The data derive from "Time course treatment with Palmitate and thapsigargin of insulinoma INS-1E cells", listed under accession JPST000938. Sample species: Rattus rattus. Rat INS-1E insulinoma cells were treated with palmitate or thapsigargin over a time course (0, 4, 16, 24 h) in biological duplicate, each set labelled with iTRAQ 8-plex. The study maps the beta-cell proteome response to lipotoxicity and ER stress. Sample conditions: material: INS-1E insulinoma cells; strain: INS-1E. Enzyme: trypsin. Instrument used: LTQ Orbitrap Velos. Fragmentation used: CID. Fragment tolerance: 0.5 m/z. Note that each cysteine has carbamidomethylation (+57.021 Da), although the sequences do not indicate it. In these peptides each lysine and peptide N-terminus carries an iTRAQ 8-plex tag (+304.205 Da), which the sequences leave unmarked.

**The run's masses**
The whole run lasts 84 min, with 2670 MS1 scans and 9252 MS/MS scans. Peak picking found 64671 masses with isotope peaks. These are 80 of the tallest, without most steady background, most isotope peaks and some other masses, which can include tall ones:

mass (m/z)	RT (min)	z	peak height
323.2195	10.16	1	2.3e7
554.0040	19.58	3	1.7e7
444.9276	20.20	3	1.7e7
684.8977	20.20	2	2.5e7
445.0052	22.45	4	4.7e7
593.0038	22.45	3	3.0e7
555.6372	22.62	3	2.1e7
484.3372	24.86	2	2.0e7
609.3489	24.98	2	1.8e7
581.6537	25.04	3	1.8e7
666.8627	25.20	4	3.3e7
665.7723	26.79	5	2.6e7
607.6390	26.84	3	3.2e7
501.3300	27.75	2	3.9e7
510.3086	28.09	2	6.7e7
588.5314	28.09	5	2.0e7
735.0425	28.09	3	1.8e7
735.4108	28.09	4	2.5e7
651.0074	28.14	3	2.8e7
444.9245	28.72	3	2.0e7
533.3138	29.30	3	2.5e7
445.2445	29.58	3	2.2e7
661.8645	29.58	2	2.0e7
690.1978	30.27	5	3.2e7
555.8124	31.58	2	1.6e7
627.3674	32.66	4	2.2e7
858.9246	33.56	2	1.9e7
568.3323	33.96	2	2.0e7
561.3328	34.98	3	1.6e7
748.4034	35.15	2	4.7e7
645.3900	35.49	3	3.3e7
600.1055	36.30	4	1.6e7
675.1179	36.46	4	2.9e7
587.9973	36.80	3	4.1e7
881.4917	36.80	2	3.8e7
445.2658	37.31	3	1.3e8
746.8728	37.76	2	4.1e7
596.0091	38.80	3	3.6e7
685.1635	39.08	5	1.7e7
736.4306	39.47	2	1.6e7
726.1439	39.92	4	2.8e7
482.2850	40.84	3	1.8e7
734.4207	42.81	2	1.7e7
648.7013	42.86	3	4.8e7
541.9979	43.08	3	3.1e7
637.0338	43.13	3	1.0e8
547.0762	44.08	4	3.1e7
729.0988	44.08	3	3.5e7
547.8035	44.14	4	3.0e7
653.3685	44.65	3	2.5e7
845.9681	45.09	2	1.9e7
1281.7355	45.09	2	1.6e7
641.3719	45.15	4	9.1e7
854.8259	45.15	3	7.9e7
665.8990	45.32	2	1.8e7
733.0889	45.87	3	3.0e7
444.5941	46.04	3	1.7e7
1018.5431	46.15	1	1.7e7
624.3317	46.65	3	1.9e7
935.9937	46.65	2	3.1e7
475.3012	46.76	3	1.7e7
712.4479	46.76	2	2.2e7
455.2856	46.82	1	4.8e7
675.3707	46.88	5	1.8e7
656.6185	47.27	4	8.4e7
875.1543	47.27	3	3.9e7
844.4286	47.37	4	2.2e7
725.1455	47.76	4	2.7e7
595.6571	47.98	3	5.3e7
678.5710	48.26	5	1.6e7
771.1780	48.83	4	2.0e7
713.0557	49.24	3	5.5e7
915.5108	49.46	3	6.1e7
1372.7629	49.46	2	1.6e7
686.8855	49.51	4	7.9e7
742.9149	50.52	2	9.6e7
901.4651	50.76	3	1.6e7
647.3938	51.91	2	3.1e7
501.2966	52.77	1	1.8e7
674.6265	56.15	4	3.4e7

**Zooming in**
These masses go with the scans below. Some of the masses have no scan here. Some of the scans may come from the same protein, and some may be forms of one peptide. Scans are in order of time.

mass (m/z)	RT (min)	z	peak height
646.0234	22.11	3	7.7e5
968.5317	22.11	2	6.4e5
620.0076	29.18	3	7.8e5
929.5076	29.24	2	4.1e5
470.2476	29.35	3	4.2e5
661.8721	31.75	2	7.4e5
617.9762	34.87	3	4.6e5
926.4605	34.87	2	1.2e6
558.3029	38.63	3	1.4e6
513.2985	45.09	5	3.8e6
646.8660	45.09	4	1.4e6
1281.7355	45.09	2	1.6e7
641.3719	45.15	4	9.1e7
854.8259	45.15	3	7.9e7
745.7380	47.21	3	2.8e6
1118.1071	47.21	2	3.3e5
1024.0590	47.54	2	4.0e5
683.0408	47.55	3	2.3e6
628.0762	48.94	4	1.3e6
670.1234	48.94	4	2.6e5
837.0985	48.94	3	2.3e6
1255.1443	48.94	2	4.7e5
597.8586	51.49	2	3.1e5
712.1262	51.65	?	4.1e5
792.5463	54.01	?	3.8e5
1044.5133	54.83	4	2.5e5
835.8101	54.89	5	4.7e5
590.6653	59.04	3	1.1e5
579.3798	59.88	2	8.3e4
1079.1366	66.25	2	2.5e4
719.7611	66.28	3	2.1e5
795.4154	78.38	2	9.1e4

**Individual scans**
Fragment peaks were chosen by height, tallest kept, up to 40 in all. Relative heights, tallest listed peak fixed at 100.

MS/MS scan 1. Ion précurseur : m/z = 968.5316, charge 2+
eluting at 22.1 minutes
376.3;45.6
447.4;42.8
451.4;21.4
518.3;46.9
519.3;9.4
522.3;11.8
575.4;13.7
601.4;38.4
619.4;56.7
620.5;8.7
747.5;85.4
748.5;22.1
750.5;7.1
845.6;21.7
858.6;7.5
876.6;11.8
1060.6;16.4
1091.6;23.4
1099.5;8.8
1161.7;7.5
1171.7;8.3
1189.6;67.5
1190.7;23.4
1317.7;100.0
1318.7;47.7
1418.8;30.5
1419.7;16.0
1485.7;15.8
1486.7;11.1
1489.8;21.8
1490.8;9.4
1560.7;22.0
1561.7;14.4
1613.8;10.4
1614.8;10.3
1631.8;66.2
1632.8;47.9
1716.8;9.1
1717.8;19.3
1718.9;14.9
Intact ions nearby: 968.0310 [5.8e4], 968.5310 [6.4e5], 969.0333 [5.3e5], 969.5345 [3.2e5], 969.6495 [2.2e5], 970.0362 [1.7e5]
Assignments: y1 451.4, y2 522.3, y4 747.5, y5 876.6, y7 1091.6, y9 1317.7, y10 1418.8, y11 1489.8, y12 1560.7, b1 376.3, b2 447.4, b3 518.3, b4 619.4, b6 845.6, b8 1060.6, b9 1189.6, b12 1485.7, y5-H2O 858.6, b4-H2O 601.4, b9-H2O 1171.7, a9 1161.7, b3 M+1 519.3, b4 M+1 620.5, y4 M+1 748.5, b9 M+1 1190.7, y9 M+1 1318.7, y10 M+1 1419.7, b12 M+1 1486.7, y11 M+1 1490.8, y12 M+1 1561.7
Match: AAATPESQEPQAK 99%

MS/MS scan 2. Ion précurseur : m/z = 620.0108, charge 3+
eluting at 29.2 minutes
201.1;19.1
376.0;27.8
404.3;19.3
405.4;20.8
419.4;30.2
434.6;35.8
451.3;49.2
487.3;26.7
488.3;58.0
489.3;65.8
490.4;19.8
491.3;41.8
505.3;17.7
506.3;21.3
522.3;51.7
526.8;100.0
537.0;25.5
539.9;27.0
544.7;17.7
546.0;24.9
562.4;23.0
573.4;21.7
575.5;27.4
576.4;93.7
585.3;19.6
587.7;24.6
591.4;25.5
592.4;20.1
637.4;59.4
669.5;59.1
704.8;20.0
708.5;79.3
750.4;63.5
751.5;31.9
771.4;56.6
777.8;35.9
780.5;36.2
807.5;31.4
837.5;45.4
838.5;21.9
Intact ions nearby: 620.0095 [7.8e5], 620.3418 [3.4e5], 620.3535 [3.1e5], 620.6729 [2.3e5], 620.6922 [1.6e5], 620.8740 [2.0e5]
Assignments: y4 750.4, y8 2+ 539.9, b2 489.3, b4 780.5, b8-H2O 2+ 546.0, y5 2+ or b5 2+ 419.4, b5 or y5 837.5, b2 M+1 490.4, y4 M+1 751.5
Match: AIYQGPSSPDKS 90%

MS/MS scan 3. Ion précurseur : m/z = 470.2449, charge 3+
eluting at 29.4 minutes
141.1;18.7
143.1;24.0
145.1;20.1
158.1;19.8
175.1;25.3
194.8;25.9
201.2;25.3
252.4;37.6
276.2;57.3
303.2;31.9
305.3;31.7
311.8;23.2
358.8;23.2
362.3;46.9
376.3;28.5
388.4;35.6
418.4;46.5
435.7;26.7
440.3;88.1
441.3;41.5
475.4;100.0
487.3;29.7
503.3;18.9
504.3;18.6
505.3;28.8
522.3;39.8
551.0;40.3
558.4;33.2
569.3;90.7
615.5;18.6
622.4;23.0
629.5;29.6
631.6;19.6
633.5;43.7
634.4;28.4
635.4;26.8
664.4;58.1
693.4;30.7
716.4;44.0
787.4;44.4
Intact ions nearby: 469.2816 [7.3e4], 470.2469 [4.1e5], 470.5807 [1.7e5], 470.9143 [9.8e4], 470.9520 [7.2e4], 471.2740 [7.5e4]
Assignments: y1 175.1, y2 303.2, y3 440.3, y4 569.3, y5 716.4, y5 2+ 358.8, y6 787.4, b1 362.3, b2 475.4, b3 622.4, b3 2+ 311.8, b4 693.4, y1-NH3 158.1
Match: GLM(ox)AFEHQR 99%

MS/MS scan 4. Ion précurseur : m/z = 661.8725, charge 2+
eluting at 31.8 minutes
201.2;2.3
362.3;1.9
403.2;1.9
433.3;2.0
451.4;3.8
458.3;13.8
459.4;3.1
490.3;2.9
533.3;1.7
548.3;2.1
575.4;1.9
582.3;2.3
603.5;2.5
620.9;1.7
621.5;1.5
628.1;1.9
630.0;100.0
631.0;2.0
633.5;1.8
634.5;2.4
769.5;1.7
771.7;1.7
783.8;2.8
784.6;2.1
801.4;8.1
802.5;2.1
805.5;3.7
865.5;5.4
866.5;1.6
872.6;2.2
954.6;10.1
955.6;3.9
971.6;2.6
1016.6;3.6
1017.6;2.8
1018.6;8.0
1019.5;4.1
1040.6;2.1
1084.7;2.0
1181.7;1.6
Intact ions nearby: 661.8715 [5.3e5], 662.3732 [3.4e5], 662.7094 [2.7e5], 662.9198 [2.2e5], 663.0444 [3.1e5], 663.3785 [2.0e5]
Assignments: y4 458.3, b2 490.3, b3 603.5, b5 865.5, b7-NH3 1018.6, y4 M+1 459.4, b5 M+1 866.5, b7-NH3 M+1 1019.5
Match: GQIM(ox)DAVIR 90%

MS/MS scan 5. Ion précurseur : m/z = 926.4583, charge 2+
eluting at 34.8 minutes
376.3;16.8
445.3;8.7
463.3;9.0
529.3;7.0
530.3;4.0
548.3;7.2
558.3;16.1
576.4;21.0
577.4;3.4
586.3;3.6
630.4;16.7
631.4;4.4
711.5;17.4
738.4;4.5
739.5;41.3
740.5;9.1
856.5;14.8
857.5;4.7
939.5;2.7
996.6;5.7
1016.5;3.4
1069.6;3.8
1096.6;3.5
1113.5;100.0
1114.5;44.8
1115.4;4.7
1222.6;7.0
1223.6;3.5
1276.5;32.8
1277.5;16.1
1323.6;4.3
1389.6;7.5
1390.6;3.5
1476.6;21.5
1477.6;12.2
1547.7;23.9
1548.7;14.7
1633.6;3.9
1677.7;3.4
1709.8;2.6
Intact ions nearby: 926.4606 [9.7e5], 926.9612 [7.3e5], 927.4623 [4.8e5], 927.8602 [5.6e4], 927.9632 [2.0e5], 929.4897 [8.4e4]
Assignments: y4 529.3, y5 630.4, y7 856.5, y8 1016.5, y9 1113.5, y10 1276.5, y11 1389.6, y12 1476.6, b1 376.3, b2 463.3, b3 576.4, b4 739.5, b6 996.6, b8 1222.6, b9 1323.6, b12 1677.7, y9-NH3 1096.6, b2-H2O 445.3, b3-H2O 558.3, a3 548.3, a4 711.5, b3 M+1 577.4, y5 M+1 631.4, b4 M+1 740.5, y7 M+1 857.5, y9 M+1 1114.5, b8 M+1 1223.6, y10 M+1 1277.5, y11 M+1 1390.6, y12 M+1 1477.6
Match: ASLYPCPETPQER 99%

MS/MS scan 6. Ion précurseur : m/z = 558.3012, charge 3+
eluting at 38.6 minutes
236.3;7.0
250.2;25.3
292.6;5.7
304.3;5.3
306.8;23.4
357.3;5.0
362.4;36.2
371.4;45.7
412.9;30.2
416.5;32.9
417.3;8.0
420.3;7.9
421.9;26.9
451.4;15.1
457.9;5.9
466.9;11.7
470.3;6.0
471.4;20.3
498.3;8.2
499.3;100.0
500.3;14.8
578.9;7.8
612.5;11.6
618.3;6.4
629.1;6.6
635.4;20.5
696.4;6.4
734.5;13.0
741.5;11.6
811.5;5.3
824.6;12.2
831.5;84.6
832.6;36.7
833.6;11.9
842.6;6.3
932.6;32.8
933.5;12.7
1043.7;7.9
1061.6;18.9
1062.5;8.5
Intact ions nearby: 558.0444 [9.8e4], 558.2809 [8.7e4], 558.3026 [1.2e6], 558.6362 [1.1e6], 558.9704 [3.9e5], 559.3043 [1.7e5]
Assignments: y2 304.3, y4 635.4, y5 734.5, y6 831.5, y6 2+ 416.5, y7 932.6, y7 2+ 466.9, y8 1061.6, b1 362.4, b2 499.3, b2 2+ 250.2, b3 612.5, b3 2+ 306.8, b4 741.5, b4 2+ 371.4, b5 842.6, b5 2+ 421.9, b6 2+ 470.3, b8 2+ 629.1, y4-NH3 618.3, y7-H2O 2+ 457.9, y9-H2O 2+ 578.9, b5-H2O 824.6, b5-H2O 2+ 412.9, a2 471.4, b2 M+1 500.3, y6 M+1 832.6, y7 M+1 933.5, y8 M+1 1062.5
Match: GHLETPVW(diox)IER 90%

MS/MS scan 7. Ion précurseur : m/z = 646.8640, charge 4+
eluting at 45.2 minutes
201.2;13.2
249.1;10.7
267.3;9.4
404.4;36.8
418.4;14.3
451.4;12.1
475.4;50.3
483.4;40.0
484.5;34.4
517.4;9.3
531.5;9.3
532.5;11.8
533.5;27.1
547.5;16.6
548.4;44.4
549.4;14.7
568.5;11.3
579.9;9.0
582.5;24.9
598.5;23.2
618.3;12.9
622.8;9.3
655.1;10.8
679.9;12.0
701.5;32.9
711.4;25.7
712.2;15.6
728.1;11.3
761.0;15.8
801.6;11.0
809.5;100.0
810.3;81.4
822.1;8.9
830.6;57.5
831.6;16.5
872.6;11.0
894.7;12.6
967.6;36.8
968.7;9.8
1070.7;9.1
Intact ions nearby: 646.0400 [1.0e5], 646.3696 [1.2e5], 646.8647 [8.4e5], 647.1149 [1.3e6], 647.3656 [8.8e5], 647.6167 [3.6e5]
Assignments: no ion series assigned
Match: not identified

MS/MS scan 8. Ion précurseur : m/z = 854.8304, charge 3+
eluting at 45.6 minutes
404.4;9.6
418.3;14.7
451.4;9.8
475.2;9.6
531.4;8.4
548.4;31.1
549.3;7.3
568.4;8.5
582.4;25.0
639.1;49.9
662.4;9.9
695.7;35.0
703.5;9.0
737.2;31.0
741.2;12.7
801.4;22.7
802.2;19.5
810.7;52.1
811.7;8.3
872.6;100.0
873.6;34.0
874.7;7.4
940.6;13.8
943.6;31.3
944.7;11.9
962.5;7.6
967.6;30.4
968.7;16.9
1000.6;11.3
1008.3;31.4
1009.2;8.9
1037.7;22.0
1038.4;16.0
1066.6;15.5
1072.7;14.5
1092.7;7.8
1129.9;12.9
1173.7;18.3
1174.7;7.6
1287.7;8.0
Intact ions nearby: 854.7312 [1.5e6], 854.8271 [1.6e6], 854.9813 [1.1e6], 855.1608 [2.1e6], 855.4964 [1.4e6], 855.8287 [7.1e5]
Assignments: y1 451.4, y2 548.4, y3 662.4, y5 872.6, y6 943.6, y7 1072.7, y8 1173.7, b1 404.4, b6 967.6, b8 2+ 582.4, b9 2+ 639.1, b10 2+ 695.7, b12 2+ 810.7, b16 2+ 1008.3, y2-NH3 531.4, y11-H2O 2+ 741.2, b11-H2O 2+ 737.2, b12-H2O 2+ 801.4, b2 or b6-H2O 2+ 475.2, y2 M+1 549.3, y5 M+1 873.6, y6 M+1 944.7, b6 M+1 968.7, y8 M+1 1174.7
Match: VAPEEHPVLLTEAPLNPK 90%; or VAPDEHPILLTEAPLNPK 5%

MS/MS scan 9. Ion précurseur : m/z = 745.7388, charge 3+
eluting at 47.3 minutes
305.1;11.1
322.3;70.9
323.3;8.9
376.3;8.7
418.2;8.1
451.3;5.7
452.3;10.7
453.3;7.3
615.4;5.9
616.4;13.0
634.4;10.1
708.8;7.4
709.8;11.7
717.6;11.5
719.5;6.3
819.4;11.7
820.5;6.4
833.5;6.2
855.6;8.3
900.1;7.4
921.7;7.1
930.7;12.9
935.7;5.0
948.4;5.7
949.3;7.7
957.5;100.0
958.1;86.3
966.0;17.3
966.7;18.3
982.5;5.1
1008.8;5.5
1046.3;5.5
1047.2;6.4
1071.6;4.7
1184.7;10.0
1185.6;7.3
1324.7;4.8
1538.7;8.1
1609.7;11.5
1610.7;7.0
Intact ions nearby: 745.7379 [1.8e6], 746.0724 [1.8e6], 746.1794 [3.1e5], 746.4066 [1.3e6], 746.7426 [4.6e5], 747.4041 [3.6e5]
Assignments: y2 322.3, y7 819.4, y16 2+ 930.7, b1 376.3, b4 719.5, b5 833.5, b10 2+ 708.8, b14 2+ 900.1, b15 2+ 957.5, y2-NH3 305.1, y9-NH3 1071.6, y10-H2O 1184.7, y16-H2O 2+ 921.7, y7 M+1 820.5
Match: ATLENVTNLRPVGEDFR 90%

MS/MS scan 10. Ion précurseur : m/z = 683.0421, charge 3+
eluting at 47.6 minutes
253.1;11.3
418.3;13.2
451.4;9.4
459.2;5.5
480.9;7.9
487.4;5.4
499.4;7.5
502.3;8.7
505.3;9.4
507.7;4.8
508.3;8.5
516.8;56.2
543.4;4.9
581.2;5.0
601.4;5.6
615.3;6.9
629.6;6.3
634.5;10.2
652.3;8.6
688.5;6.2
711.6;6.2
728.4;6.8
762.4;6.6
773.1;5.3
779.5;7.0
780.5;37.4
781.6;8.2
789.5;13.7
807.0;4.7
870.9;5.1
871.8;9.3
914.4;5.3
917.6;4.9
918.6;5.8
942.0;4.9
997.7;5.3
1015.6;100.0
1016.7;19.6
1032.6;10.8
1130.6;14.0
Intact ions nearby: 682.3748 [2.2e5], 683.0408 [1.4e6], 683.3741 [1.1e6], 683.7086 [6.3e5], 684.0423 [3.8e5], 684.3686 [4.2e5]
Assignments: y4 502.3, y5 601.4, y6 688.5, y7 789.5, y8 918.6, y9 1015.6, y9 2+ 508.3, y10 1130.6, b1 418.3, b2 505.3, b2 2+ 253.1, b3 652.3, b4 780.5, b5 917.6, b6 1032.6, b6 2+ 516.8, y9-H2O 997.7, y9-H2O 2+ 499.4, b4-H2O 762.4, b13-H2O 2+ 871.8, y11 2+ or b3-H2O 634.5, b4 M+1 781.6, y9 M+1 1016.7
Match: LSFQHDPETSVLTLR 99%

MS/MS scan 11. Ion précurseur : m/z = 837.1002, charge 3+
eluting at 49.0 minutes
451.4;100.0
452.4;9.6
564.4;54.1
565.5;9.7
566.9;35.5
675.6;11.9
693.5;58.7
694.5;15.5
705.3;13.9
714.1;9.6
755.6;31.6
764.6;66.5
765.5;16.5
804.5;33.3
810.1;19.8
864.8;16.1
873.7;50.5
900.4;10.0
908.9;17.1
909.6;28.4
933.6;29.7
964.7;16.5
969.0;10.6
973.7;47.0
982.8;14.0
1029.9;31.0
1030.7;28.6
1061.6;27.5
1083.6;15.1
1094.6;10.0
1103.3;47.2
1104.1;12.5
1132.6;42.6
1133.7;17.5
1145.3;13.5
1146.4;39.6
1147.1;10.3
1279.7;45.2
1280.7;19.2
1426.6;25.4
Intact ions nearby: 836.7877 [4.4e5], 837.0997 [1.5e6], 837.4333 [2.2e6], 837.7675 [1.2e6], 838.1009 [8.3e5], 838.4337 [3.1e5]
Assignments: y1 451.4, y2 564.4, y3 693.5, y6 982.8, y7 1083.6, b4 705.3, b5 804.5, b6 933.6, b7 1061.6, b8 1132.6, b8 2+ 566.9, b9 1279.7, b10 1426.6, b10 2+ 714.1, b13 2+ 873.7, b14 2+ 908.9, b15 2+ 973.7, b16 2+ 1029.9, y3-H2O 675.6, b11-H2O 2+ 755.6, y4 or b11 2+ 764.6, b15-H2O 2+ or y6-H2O 964.7, y1 M+1 452.4, y2 M+1 565.5, y3 M+1 694.5, b8 M+1 1133.7, b9 M+1 1280.7
Match: NATNVEQAFM(ox)TM(ox)AAEIK 85%; or NATNVEQSFMTM(ox)AAEIK 15%

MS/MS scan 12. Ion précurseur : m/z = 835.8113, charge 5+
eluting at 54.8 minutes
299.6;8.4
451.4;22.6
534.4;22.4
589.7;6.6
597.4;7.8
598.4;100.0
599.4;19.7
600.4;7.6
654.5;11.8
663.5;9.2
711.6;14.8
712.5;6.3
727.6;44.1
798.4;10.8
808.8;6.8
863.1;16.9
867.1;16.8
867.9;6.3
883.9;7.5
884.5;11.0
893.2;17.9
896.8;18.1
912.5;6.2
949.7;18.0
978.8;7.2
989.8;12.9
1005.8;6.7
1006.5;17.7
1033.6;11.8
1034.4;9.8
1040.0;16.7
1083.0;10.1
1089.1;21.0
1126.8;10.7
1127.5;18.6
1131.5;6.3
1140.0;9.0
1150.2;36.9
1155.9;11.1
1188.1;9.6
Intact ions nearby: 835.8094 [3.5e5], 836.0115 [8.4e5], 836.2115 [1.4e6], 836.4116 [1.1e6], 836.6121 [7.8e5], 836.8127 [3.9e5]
Assignments: y1 451.4, y2 598.4, y3 711.6, y4 798.4, y5 912.5, y17 2+ 1140.0, b7 2+ 589.7, b8 2+ 663.5, b9 2+ 727.6, b12 2+ 893.2, b13 2+ 949.7, b26 3+ 1126.8, b27 3+ 1155.9, y2 M+1 599.4, y3 M+1 712.5
Match: FRCPEALFQPSFLGM(ox)ESCGIHETTFNSIM(ox)K 90%

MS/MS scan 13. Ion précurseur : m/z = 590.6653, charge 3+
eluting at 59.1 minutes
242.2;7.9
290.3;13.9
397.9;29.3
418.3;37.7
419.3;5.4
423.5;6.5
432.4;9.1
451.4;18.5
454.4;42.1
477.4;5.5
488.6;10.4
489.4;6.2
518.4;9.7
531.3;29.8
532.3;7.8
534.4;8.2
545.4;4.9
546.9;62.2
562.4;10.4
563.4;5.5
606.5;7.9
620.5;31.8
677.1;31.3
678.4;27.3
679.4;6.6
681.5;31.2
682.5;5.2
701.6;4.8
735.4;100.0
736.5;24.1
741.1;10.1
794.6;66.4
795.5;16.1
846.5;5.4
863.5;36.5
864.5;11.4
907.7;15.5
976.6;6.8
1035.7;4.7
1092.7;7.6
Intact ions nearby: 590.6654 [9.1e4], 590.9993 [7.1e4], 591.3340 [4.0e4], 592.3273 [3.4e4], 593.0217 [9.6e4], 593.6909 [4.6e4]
Assignments: y2 290.3, y3 418.3, y4 531.3, y5 678.4, y6 735.4, y7 863.5, y7 2+ 432.4, y8 976.6, y8 2+ 488.6, y9 2+ 545.4, b3 534.4, b4 681.5, b5 794.6, b5 2+ 397.9, b6 907.7, b6 2+ 454.4, b7 1035.7, b7 2+ 518.4, b8 1092.7, b8 2+ 546.9, b9 2+ 620.5, b10 2+ 677.1, b11 2+ 741.1, y7-NH3 846.5, y7-H2O 2+ 423.5, y3 M+1 419.3, y4 M+1 532.3, y5 M+1 679.4, b4 M+1 682.5, y6 M+1 736.5, b5 M+1 795.5, y7 M+1 864.5
Match: TGAFLLQGFIQDR 99%

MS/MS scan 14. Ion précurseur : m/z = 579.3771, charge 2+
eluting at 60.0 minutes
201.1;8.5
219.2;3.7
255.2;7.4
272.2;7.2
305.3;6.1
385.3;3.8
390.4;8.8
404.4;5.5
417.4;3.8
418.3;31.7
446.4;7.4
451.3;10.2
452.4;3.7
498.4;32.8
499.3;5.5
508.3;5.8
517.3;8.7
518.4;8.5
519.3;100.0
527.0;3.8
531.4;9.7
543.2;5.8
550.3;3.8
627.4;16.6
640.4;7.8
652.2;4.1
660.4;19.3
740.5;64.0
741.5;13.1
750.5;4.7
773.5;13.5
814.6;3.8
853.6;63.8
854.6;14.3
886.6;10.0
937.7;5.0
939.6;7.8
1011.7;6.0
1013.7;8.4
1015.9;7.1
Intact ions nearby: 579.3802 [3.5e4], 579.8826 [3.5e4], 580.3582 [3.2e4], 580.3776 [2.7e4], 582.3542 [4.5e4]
Assignments: y2 272.2, y3 385.3, y4 498.4, y5 627.4, y6 740.5, b1 418.3, b2 531.4, b3 660.4, b4 773.5, b5 886.6, y2-NH3 255.2, y5-H2O 2+ 305.3, a1 390.4, y4 M+1 499.3, y6 M+1 741.5
Match: ILELIPR 60%; or LLELLPR 15%; or ILELLPR 15%

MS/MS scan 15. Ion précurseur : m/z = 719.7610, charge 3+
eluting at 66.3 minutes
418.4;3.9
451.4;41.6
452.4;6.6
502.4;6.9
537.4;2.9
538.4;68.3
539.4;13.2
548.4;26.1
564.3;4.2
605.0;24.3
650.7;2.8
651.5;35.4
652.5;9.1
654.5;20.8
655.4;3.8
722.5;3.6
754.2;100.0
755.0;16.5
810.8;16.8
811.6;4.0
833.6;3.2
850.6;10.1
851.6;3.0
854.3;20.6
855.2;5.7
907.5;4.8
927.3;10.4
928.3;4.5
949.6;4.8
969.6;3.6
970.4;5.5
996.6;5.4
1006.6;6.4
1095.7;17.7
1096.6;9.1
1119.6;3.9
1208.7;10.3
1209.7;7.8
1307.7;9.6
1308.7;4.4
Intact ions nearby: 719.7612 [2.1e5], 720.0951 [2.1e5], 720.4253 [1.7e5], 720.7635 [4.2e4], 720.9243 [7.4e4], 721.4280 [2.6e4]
Assignments: y1 451.4, y2 538.4, y3 651.5, y4 722.5, y5 850.6, y6 949.6, b1 418.4, b6 996.6, b7 1095.7, b7 2+ 548.4, b8 1208.7, b8 2+ 605.0, b9 1307.7, b9 2+ 654.5, b11 2+ 754.2, b12 2+ 810.8, b13 2+ 854.3, y5-NH3 833.6, y1 M+1 452.4, y2 M+1 539.4, y3 M+1 652.5, y5 M+1 851.6, b7 M+1 1096.6, b8 M+1 1209.7, b9 M+1 1308.7
Match: LTTDFNVIVQALSK 99%

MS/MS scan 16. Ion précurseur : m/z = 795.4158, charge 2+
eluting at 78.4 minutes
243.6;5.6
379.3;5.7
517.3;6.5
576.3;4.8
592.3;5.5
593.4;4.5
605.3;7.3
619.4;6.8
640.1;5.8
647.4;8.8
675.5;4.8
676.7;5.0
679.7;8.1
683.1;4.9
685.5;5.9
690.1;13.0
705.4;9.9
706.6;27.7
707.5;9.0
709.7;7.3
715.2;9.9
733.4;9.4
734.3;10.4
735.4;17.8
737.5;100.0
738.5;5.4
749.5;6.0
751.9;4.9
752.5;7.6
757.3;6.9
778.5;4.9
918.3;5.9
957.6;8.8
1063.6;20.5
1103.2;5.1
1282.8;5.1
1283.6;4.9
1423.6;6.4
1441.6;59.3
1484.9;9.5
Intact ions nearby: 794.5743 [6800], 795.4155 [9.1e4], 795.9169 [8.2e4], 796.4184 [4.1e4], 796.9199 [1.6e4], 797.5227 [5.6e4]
Assignments: no ion series assigned
Match: not identified

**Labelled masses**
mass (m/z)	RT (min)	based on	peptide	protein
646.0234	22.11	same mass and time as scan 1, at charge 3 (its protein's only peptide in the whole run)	AAATPESQEPQAK	Marcksl1 (rests on one peptide)
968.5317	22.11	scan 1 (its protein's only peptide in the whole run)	AAATPESQEPQAK	Marcksl1 (rests on one peptide)
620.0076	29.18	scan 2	AIYQGPSSPDKS	Comt
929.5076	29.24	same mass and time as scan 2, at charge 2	AIYQGPSSPDKS	Comt
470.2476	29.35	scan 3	GLM(ox)AFEHQR	Ganab
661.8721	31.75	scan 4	GQIM(ox)DAVIR	Comt
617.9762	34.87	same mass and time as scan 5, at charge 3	ASLYPCPETPQER	Atp6v0a1
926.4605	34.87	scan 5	ASLYPCPETPQER	Atp6v0a1
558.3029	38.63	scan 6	GHLETPVW(diox)IER	Ganab
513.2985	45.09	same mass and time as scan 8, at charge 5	VAPEEHPVLLTEAPLNPK	Actg1 (or a close relative)
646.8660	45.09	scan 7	unlabelled	-
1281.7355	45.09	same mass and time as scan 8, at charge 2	VAPEEHPVLLTEAPLNPK	Actg1 (or a close relative)
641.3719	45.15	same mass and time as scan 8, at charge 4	VAPEEHPVLLTEAPLNPK	Actg1 (or a close relative)
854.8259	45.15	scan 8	VAPEEHPVLLTEAPLNPK	Actg1 (or a close relative)
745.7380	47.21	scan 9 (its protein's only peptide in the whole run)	ATLENVTNLRPVGEDFR	Czib (rests on one peptide)
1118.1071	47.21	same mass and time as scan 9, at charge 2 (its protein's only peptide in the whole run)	ATLENVTNLRPVGEDFR	Czib (rests on one peptide)
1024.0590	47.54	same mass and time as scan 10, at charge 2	LSFQHDPETSVLTLR	Ganab
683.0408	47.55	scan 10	LSFQHDPETSVLTLR	Ganab
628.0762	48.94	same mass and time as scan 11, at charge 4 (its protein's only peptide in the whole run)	NATNVEQAFM(ox)TM(ox)AAEIK	Rab1b (rests on one peptide)
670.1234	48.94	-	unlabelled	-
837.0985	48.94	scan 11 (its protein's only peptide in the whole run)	NATNVEQAFM(ox)TM(ox)AAEIK	Rab1b (rests on one peptide)
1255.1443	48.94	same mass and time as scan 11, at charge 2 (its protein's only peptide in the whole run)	NATNVEQAFM(ox)TM(ox)AAEIK	Rab1b (rests on one peptide)
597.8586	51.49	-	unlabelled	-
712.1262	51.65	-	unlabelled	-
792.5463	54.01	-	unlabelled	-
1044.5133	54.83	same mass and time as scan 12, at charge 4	FRCPEALFQPSFLGM(ox)ESCGIHETTFNSIM(ox)K	Actg1 (or a close relative)
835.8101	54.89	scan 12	FRCPEALFQPSFLGM(ox)ESCGIHETTFNSIM(ox)K	Actg1 (or a close relative)
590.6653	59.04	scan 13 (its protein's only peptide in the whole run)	TGAFLLQGFIQDR	Apoptosis regulator BAX (A6JB36) (rests on one peptide)
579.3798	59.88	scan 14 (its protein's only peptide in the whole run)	ILELIPR (I or L uncertain)	Tom1 (rests on one peptide)
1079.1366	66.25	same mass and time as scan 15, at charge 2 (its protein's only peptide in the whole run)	LTTDFNVIVQALSK	Ssb (rests on one peptide)
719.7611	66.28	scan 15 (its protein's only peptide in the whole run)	LTTDFNVIVQALSK	Ssb (rests on one peptide)
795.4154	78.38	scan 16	unlabelled	-

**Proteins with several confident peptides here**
- Scans 2 and 4: 2 peptides of Catechol O-methyltransferase (Comt, P22734, Rattus norvegicus). These scans cover residues 90-98 and 253-264 of its 264 residues.
- Scans 3, 6 and 10: 3 peptides of Glucosidase II alpha subunit (Ganab, D3ZAN3, Rattus norvegicus). These scans cover residues 174-182, 903-913 and 937-951 of its 966 residues.
- Scans 8 and 12: 2 peptides of Actin, cytoplasmic 2 (Actg1, P63259, Rattus norvegicus). These scans cover residues 96-113 and 255-284 of its 375 residues. Each could also come from a close relative.